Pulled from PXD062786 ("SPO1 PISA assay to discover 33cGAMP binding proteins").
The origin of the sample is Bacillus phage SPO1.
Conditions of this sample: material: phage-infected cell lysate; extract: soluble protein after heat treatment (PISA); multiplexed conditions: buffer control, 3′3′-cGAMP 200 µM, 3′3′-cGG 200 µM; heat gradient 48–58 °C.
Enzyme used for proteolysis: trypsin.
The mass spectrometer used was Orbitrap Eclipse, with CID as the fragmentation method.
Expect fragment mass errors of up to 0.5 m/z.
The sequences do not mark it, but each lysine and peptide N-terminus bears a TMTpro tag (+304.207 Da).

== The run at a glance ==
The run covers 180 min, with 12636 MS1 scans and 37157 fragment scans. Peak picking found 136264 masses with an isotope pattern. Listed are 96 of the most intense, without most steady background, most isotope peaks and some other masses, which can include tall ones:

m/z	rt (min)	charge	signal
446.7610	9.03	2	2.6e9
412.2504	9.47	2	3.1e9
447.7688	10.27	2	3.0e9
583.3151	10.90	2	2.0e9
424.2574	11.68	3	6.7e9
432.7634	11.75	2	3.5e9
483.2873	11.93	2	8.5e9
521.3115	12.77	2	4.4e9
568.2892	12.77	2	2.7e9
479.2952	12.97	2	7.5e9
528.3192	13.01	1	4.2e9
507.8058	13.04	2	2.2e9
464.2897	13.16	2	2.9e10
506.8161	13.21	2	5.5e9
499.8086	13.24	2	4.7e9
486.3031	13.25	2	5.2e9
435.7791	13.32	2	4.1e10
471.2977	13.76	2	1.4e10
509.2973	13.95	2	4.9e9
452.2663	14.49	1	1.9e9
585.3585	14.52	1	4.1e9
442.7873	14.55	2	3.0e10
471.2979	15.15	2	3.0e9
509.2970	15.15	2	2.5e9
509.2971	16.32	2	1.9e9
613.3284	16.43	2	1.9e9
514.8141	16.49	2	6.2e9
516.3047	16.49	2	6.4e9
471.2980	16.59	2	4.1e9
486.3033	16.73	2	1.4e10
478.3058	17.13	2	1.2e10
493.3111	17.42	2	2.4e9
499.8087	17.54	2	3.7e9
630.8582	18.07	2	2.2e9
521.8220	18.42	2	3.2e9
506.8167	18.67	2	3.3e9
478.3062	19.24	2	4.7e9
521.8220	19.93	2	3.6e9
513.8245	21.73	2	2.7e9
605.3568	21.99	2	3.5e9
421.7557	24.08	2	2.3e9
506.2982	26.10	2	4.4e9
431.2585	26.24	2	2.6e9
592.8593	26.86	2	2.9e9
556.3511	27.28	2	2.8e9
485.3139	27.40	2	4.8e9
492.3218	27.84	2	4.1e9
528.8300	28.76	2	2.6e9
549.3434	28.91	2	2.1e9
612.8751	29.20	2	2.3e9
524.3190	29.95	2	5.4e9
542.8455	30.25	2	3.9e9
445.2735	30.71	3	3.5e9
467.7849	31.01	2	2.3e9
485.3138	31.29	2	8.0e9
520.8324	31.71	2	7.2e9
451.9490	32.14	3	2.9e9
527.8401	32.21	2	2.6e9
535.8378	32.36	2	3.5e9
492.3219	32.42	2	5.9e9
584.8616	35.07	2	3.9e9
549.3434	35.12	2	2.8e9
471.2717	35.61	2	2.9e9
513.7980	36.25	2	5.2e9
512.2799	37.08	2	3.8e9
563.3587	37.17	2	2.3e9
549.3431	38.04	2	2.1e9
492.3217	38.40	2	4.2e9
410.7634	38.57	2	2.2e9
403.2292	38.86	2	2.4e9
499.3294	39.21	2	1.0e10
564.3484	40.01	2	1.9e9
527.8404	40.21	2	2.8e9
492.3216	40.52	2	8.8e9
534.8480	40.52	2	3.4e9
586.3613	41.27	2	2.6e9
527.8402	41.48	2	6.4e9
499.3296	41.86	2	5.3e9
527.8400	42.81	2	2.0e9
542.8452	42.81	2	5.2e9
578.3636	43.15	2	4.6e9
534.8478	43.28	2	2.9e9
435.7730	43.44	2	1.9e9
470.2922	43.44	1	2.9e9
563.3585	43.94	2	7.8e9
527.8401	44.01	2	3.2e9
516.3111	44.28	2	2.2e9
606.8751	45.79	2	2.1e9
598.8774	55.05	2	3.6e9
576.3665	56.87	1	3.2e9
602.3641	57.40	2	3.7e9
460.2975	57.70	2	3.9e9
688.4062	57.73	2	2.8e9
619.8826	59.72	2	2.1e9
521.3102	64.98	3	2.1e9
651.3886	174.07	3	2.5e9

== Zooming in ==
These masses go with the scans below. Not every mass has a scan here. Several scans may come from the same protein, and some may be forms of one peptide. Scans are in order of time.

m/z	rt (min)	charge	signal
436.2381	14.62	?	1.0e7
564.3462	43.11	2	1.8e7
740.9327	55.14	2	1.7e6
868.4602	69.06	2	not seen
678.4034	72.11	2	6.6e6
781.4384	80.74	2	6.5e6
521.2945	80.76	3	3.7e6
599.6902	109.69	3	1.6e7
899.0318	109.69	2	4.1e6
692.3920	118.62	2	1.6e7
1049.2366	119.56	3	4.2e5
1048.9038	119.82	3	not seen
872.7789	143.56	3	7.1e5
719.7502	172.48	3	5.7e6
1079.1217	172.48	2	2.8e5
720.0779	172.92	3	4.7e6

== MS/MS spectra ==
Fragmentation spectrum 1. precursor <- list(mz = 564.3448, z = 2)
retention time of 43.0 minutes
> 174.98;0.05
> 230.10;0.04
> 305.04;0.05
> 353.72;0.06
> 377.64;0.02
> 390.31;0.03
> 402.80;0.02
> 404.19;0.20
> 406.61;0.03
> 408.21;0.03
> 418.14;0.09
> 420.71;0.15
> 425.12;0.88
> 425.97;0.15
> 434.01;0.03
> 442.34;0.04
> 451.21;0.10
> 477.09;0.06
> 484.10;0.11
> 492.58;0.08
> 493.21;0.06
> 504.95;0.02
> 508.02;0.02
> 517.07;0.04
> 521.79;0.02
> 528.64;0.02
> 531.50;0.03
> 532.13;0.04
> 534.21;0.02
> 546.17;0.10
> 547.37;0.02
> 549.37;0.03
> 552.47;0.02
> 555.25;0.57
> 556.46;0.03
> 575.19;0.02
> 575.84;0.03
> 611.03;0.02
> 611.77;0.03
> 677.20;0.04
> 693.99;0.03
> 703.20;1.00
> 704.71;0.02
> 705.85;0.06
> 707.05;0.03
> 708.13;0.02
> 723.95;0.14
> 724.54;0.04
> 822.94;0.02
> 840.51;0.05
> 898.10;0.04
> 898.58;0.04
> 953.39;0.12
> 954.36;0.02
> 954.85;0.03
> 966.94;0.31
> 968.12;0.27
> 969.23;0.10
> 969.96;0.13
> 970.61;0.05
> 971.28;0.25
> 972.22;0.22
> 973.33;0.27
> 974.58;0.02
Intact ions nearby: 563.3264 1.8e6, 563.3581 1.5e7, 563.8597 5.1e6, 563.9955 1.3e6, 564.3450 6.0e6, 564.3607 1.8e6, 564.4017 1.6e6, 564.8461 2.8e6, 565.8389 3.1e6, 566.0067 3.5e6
Sequence: VIADHIR 90%
Interpreted peaks: 174.98 = y1, 425.12 = y3, 611.03 = y5, 404.19 = b1, 517.07 = b2, 703.20 = b4, 840.51 = b5, 420.71 = b5(2+), 953.39 = b6, 555.25 = precursor-H2O(2+), 425.97 = y3 M+1, 954.36 = b6 M+1

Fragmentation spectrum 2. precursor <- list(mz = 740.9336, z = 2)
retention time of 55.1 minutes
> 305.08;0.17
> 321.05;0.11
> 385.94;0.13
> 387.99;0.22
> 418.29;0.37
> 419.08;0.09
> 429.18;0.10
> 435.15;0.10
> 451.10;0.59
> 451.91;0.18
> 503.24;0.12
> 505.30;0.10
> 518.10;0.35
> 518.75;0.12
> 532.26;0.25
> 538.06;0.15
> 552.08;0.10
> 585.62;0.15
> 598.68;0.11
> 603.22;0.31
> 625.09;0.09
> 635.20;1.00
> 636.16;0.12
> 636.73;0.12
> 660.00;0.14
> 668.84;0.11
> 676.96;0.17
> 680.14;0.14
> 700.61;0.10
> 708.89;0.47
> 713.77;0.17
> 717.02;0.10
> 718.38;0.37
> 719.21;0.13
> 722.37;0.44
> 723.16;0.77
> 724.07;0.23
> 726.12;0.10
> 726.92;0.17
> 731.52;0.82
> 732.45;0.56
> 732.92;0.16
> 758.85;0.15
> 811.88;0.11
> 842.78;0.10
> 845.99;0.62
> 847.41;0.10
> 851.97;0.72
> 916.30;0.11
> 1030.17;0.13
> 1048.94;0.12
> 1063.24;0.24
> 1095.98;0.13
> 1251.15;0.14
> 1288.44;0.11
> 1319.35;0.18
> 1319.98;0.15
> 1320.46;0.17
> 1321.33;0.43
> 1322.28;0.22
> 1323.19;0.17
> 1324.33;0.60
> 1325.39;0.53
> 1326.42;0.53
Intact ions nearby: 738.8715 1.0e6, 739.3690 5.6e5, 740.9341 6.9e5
Sequence: INAENPSK 98%
Interpreted peaks: 451.10 = y1, 538.06 = y2, 635.20 = y3, 1063.24 = y7, 418.29 = b1, 532.26 = b2, 603.22 = b3, 731.52 = precursor-H2O(2+), 451.91 = y1 M+1, 636.16 = y3 M+1

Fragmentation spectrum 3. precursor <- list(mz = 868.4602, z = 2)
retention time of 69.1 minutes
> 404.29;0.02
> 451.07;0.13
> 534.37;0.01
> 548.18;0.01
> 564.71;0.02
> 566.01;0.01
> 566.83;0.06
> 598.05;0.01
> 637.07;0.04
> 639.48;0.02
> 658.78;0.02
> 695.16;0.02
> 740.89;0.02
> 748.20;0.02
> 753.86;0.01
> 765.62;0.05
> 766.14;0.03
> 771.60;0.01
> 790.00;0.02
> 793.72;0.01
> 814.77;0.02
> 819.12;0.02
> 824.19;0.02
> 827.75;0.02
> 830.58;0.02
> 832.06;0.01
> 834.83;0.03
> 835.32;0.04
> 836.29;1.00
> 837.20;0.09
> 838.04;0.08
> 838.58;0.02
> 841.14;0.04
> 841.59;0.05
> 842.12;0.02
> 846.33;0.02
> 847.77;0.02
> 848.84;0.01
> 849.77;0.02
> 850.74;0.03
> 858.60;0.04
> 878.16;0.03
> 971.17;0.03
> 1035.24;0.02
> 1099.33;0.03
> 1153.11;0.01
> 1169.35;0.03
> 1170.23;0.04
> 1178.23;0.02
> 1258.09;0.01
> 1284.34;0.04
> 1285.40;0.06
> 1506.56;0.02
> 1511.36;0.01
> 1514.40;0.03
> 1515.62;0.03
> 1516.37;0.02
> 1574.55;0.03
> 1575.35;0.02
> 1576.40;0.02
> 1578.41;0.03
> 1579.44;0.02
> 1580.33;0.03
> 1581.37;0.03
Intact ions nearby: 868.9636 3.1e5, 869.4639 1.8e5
Sequence: M[Oxidation]DQYLQADK 99%
Interpreted peaks: 451.07 = y1, 637.07 = y3, 878.16 = y5, 1169.35 = y7, 1284.34 = y8, 566.83 = b2, 695.16 = b3, 971.17 = b5, 1099.33 = b6, 1170.23 = b7, 1285.40 = b8, 841.14 = b4-NH3

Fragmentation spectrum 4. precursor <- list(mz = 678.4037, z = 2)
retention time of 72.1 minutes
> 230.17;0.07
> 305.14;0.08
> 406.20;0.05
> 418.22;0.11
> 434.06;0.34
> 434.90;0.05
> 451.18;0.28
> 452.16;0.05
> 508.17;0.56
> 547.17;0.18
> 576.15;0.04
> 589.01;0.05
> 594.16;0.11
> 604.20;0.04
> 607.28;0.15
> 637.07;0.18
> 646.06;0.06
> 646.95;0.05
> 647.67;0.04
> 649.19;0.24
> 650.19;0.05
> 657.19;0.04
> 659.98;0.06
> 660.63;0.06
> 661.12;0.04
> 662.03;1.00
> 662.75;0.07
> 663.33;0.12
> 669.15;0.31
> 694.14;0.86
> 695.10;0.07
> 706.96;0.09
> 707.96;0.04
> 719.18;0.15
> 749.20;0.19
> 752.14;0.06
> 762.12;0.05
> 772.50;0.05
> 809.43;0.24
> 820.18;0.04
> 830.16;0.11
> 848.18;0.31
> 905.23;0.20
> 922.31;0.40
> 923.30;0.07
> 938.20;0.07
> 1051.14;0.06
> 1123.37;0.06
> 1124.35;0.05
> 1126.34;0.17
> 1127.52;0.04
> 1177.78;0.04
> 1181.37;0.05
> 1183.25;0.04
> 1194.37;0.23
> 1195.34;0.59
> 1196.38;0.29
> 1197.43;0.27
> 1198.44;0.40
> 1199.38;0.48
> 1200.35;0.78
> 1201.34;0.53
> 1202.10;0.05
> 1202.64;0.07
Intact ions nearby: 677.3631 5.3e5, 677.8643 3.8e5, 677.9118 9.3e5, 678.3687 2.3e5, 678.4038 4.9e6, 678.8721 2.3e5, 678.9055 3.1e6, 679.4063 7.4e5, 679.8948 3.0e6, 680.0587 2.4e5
Sequence: ELDSVGK 99%
Interpreted peaks: 451.18 = y1, 508.17 = y2, 607.28 = y3, 694.14 = y4, 809.43 = y5, 922.31 = y6, 434.06 = b1, 547.17 = b2, 662.03 = b3, 749.20 = b4, 848.18 = b5, 905.23 = b6, 830.16 = b5-H2O, 406.20 = a1, 669.15 = precursor-H2O(2+), 434.90 = b1 M+1, 452.16 = y1 M+1, 695.10 = y4 M+1, 923.30 = y6 M+1

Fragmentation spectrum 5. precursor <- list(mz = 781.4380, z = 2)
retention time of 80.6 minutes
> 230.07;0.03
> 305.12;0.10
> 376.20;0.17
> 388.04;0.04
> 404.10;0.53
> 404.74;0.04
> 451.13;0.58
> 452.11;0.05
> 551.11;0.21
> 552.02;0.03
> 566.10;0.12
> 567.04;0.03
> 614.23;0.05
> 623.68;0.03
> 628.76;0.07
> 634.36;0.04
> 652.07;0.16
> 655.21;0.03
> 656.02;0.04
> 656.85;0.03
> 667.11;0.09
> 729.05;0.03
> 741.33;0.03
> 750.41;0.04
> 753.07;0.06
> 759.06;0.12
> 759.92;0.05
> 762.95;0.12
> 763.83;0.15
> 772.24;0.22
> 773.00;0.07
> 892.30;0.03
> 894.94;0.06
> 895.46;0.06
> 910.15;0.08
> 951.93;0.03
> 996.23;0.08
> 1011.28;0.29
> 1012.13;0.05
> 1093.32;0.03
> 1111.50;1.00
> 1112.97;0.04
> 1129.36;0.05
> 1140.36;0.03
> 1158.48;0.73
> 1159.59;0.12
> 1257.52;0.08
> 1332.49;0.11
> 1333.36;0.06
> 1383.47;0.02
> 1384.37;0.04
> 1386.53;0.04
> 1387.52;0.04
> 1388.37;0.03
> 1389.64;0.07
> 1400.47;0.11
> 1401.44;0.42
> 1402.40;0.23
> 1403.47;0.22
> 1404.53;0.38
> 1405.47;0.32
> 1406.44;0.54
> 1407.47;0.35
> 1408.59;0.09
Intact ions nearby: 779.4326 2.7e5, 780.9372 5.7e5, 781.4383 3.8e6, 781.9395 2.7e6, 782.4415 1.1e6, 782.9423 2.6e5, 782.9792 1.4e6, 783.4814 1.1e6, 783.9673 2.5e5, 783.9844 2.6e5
Sequence: VFTENTDK 98%
Interpreted peaks: 451.13 = y1, 566.10 = y2, 667.11 = y3, 910.15 = y5, 1011.28 = y6, 1158.48 = y7, 404.10 = b1, 551.11 = b2, 652.07 = b3, 996.23 = b6, 1111.50 = b7, 892.30 = y5-H2O, 1140.36 = y7-H2O, 1093.32 = b7-H2O, 376.20 = a1, 772.24 = precursor-H2O(2+), 452.11 = y1 M+1, 552.02 = b2 M+1, 567.04 = y2 M+1, 1012.13 = y6 M+1, 1159.59 = y7 M+1

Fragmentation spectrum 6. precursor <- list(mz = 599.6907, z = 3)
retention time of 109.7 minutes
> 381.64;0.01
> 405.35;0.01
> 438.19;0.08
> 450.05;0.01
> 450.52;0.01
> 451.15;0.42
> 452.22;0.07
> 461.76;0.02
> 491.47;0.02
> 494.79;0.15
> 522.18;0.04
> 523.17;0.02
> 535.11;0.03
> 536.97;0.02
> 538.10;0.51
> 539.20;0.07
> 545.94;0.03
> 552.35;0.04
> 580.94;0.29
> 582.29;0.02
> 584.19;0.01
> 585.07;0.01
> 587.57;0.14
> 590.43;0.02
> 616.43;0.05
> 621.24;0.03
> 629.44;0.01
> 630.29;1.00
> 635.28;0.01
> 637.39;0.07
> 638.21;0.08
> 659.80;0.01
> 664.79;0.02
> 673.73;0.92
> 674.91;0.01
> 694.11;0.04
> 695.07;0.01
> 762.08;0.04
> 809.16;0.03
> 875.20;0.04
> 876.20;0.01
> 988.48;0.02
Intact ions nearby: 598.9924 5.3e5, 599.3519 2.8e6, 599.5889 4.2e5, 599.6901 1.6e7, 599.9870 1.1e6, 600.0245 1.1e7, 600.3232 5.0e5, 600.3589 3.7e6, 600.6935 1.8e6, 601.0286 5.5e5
Sequence: EQTVIIN[Deamidated]GVSK 99%
Interpreted peaks: 451.15 = y1, 538.10 = y2, 694.11 = y4, 809.16 = y5, 762.08 = b4, 875.20 = b5, 438.19 = b5(2+), 494.79 = b6(2+), 552.35 = b7(2+), 580.94 = b8(2+), 630.29 = b9(2+), 673.73 = b10(2+), 621.24 = b9-H2O(2+), 664.79 = b10-H2O(2+), 452.22 = y1 M+1, 539.20 = y2 M+1, 695.07 = y4 M+1, 876.20 = b5 M+1

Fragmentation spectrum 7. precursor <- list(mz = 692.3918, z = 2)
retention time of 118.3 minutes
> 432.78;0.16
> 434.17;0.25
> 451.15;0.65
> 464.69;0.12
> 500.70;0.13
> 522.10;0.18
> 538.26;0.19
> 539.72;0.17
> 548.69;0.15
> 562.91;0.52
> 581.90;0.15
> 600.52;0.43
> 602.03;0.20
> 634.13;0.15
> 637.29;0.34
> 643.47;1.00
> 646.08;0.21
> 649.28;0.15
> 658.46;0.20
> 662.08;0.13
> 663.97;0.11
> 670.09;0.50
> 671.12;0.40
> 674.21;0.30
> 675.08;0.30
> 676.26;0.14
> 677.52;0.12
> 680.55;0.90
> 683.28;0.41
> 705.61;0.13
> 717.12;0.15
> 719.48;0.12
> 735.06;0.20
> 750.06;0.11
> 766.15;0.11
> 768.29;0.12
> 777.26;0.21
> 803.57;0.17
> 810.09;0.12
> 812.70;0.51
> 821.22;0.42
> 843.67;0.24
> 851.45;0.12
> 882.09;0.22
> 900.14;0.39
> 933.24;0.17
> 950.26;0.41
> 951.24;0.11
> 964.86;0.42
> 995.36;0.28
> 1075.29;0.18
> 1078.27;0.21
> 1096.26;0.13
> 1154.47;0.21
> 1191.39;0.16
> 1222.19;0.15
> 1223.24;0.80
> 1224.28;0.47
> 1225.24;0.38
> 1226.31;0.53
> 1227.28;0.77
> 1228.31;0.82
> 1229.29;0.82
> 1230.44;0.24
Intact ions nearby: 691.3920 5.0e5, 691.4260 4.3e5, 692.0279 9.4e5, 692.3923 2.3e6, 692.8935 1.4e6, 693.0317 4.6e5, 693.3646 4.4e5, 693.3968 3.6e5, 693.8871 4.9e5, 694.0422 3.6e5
Sequence: EEATFLTIR 99%
Interpreted peaks: 649.28 = y5, 750.06 = y6, 821.22 = y7, 950.26 = y8, 434.17 = b1, 562.91 = b2, 634.13 = b3, 735.06 = b4, 882.09 = b5, 995.36 = b6, 1096.26 = b7, 933.24 = y8-NH3, 717.12 = b4-H2O, 1078.27 = b7-H2O, 1191.39 = b8-H2O, 683.28 = precursor-H2O(2+), 951.24 = y8 M+1

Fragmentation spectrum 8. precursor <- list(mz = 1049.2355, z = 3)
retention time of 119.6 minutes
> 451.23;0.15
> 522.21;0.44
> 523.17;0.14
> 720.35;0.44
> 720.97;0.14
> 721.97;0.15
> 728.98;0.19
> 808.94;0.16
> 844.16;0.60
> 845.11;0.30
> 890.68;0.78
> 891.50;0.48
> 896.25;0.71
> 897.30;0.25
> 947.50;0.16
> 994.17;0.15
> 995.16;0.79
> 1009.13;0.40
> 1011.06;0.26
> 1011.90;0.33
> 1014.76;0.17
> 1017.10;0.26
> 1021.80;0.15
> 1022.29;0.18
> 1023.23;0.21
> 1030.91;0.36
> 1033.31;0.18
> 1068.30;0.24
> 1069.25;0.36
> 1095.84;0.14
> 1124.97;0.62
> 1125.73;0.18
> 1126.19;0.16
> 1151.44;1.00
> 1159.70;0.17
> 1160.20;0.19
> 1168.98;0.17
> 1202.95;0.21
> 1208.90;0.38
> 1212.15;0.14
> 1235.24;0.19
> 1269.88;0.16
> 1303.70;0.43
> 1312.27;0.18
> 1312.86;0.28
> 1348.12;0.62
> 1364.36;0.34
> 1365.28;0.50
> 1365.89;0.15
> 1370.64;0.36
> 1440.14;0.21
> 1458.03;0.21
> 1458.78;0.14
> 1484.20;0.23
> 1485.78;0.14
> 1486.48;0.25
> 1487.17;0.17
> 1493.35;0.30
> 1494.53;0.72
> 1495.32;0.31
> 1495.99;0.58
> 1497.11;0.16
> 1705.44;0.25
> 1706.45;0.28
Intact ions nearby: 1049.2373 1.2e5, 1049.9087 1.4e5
Sequence: THADDYKPEDLQNISSSIAK as its M+1 isotope 65%; or THADDYKPEDLQN[Deamidated]ISSSIAK 30%
Interpreted peaks (first sequence): 451.23 = y1, 522.21 = y2, 896.25 = y6, 1009.13 = y7, 1364.36 = y10, 1069.25 = y14(2+), 1151.44 = y15(2+), 1208.90 = y16(2+), 1370.64 = y19(2+), 728.98 = b4, 844.16 = b5, 720.35 = b7(2+), 890.68 = b10(2+), 947.50 = b11(2+), 1011.90 = b12(2+), 1068.30 = b13(2+), 1124.97 = b14(2+), 1168.98 = b15(2+), 1212.15 = b16(2+), 1312.27 = b18(2+), 1348.12 = b19(2+), 1202.95 = b16-H2O(2+), 523.17 = y2 M+1, 845.11 = b5 M+1, 897.30 = y6 M+1

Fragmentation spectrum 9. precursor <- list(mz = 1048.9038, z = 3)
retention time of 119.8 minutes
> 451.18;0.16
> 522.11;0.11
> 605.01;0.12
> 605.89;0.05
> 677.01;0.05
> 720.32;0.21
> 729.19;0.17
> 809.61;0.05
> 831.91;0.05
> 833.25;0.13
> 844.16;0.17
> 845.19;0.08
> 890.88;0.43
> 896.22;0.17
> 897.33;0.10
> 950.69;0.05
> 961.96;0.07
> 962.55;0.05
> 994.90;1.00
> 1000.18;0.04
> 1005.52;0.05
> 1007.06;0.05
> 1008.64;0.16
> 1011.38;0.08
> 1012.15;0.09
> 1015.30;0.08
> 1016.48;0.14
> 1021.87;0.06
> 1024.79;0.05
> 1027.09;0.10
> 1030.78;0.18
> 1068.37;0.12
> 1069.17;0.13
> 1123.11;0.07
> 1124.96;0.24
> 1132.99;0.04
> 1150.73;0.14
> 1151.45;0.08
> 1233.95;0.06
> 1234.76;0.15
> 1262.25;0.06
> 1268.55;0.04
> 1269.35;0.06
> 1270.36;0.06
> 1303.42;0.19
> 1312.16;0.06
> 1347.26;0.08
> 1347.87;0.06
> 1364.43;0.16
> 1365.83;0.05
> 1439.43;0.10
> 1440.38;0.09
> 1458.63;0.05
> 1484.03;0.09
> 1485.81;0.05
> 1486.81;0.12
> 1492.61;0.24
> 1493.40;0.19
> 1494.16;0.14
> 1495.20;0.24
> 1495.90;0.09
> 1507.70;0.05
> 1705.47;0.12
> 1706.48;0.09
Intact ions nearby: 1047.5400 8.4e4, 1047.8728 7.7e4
Sequence: THADDYKPEDLQNISSSIAK 99%
Interpreted peaks: 451.18 = y1, 522.11 = y2, 896.22 = y6, 1364.43 = y10, 1705.47 = y13, 1150.73 = y15(2+), 729.19 = b4, 844.16 = b5, 1007.06 = b6, 1439.43 = b7, 720.32 = b7(2+), 833.25 = b9(2+), 890.88 = b10(2+), 1011.38 = b12(2+), 1068.37 = b13(2+), 1124.96 = b14(2+), 1312.16 = b18(2+), 1347.26 = b19(2+), 1303.42 = b18-NH3(2+) or b18-H2O(2+), 845.19 = b5 M+1, 897.33 = y6 M+1, 1440.38 = b7 M+1, 1706.48 = y13 M+1

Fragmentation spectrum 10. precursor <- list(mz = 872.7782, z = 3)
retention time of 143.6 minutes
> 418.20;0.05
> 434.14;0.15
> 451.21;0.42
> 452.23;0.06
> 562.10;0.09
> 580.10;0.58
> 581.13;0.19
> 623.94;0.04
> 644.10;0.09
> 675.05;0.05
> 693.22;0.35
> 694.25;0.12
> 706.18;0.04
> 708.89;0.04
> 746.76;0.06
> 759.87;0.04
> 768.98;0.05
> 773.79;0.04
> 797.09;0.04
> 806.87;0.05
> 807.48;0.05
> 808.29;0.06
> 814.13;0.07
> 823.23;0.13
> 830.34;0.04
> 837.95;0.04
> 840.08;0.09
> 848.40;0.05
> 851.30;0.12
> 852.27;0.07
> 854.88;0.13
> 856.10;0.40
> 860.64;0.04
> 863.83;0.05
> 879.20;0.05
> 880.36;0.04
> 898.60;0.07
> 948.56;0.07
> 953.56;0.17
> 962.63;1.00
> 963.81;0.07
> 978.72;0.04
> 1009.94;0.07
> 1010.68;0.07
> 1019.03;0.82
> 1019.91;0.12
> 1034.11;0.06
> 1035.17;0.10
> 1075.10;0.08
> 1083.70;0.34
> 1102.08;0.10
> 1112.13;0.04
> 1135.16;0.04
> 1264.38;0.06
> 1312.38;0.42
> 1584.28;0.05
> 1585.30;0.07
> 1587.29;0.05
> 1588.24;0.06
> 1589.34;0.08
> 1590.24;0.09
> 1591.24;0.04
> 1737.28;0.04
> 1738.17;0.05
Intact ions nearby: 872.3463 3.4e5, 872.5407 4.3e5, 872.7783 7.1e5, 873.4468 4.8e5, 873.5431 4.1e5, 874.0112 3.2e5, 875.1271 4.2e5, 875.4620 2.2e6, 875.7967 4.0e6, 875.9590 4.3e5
Sequence: LNSSTNLTEDDDQWLEK 99%
Interpreted peaks: 451.21 = y1, 580.10 = y2, 693.22 = y3, 879.20 = y4, 848.40 = y11(2+), 418.20 = b1, 706.18 = b4, 807.48 = b5, 1264.38 = b9, 962.63 = b14(2+), 1019.03 = b15(2+), 1083.70 = b16(2+), 434.14 = y1-NH3, 840.08 = y11-NH3(2+), 953.56 = b14-H2O(2+), 1009.94 = b15-H2O(2+), 562.10 = y2-H2O or y6(2+), 452.23 = y1 M+1, 581.13 = y2 M+1, 694.25 = y3 M+1

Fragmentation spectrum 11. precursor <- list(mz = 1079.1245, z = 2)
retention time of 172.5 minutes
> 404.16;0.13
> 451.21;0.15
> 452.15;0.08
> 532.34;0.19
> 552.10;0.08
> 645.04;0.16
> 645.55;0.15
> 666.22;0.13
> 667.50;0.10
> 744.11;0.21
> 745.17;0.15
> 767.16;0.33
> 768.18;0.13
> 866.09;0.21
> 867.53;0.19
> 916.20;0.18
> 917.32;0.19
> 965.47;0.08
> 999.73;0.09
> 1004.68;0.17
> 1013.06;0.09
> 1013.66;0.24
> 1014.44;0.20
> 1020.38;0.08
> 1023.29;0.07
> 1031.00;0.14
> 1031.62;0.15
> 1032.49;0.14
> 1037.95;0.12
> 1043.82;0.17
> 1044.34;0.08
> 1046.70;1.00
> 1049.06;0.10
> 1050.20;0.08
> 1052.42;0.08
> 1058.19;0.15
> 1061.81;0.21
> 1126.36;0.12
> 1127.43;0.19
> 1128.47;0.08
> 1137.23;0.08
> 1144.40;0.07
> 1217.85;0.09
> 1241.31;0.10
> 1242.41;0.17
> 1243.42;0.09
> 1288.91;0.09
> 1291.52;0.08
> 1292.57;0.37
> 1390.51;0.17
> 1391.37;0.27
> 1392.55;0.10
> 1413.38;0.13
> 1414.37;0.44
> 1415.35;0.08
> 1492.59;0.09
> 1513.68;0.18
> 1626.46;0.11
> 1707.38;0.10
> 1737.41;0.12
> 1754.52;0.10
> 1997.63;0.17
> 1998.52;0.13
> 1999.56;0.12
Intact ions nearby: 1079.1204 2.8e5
Sequence: VQLVGDDLFVTNTK 99%
Interpreted peaks: 451.21 = y1, 552.10 = y2, 666.22 = y3, 767.16 = y4, 866.09 = y5, 1126.36 = y7, 1241.31 = y8, 1413.38 = y10, 404.16 = b1, 645.04 = b3, 744.11 = b4, 916.20 = b6, 1144.40 = b8, 1291.52 = b9, 1390.51 = b10, 1127.43 = b8-NH3, 768.18 = y4 M+1, 1128.47 = b8-NH3 M+1

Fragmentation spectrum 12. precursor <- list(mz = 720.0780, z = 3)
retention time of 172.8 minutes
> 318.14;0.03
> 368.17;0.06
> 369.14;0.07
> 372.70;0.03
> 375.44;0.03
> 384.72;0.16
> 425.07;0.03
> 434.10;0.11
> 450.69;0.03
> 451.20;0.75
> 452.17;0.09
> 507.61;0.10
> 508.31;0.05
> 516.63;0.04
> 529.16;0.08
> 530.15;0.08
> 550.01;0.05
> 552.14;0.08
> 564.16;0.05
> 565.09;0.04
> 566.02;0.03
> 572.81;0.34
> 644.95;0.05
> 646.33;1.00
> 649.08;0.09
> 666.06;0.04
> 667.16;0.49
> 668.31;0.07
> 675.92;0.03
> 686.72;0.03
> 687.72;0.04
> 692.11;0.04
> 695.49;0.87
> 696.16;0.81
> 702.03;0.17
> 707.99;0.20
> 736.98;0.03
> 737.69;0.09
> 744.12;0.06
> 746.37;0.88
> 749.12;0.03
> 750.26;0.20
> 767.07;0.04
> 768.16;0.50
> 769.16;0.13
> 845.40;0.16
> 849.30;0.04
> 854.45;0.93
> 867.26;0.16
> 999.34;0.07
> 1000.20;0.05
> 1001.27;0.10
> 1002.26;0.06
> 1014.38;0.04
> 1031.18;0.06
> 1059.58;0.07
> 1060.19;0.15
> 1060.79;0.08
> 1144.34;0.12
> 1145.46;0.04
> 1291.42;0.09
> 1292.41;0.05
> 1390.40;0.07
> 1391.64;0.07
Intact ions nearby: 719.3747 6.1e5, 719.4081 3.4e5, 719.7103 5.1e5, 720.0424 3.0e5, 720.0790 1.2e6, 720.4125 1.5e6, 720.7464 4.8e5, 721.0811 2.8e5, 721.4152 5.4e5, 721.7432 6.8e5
Relative to scan 11, this peptide measures about 0.98 Da heavier. Shared peaks include that scan's b4, b8, b9, b10, y1 and y2.
Sequence: VQLVGDDLFVTN[Deamidated]TK 98%
Interpreted peaks: 451.20 = y1, 552.14 = y2, 667.16 = y3, 768.16 = y4, 384.72 = y4(2+), 867.26 = y5, 1014.38 = y6, 707.99 = y10(2+), 744.12 = b4, 1031.18 = b7, 1144.34 = b8, 572.81 = b8(2+), 1291.42 = b9, 646.33 = b9(2+), 1390.40 = b10, 695.49 = b10(2+), 746.37 = b11(2+), 854.45 = b13(2+), 649.08 = y3-H2O, 750.26 = y4-H2O, 849.30 = y5-H2O, 686.72 = b10-H2O(2+), 845.40 = b13-H2O(2+), 434.10 = y1-NH3 or y5(2+), 737.69 = b11-H2O(2+) or b11-NH3(2+), 452.17 = y1 M+1, 668.31 = y3 M+1, 769.16 = y4 M+1, 1145.46 = b8 M+1, 1292.41 = b9 M+1

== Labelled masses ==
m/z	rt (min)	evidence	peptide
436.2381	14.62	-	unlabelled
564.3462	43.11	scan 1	VIADHIR
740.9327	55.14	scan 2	INAENPSK
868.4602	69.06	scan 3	M[Oxidation]DQYLQADK
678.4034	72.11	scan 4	ELDSVGK
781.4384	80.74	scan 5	VFTENTDK
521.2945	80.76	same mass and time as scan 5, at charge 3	VFTENTDK
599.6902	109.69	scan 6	EQTVIIN[Deamidated]GVSK
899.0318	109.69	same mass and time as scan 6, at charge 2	EQTVIIN[Deamidated]GVSK
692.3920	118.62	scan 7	EEATFLTIR
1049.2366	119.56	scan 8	THADDYKPEDLQNISSSIAK as its M+1 isotope (uncertain)
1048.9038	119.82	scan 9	THADDYKPEDLQNISSSIAK
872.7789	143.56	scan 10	LNSSTNLTEDDDQWLEK
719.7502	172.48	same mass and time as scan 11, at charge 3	VQLVGDDLFVTNTK
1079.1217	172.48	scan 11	VQLVGDDLFVTNTK
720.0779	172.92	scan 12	VQLVGDDLFVTN[Deamidated]TK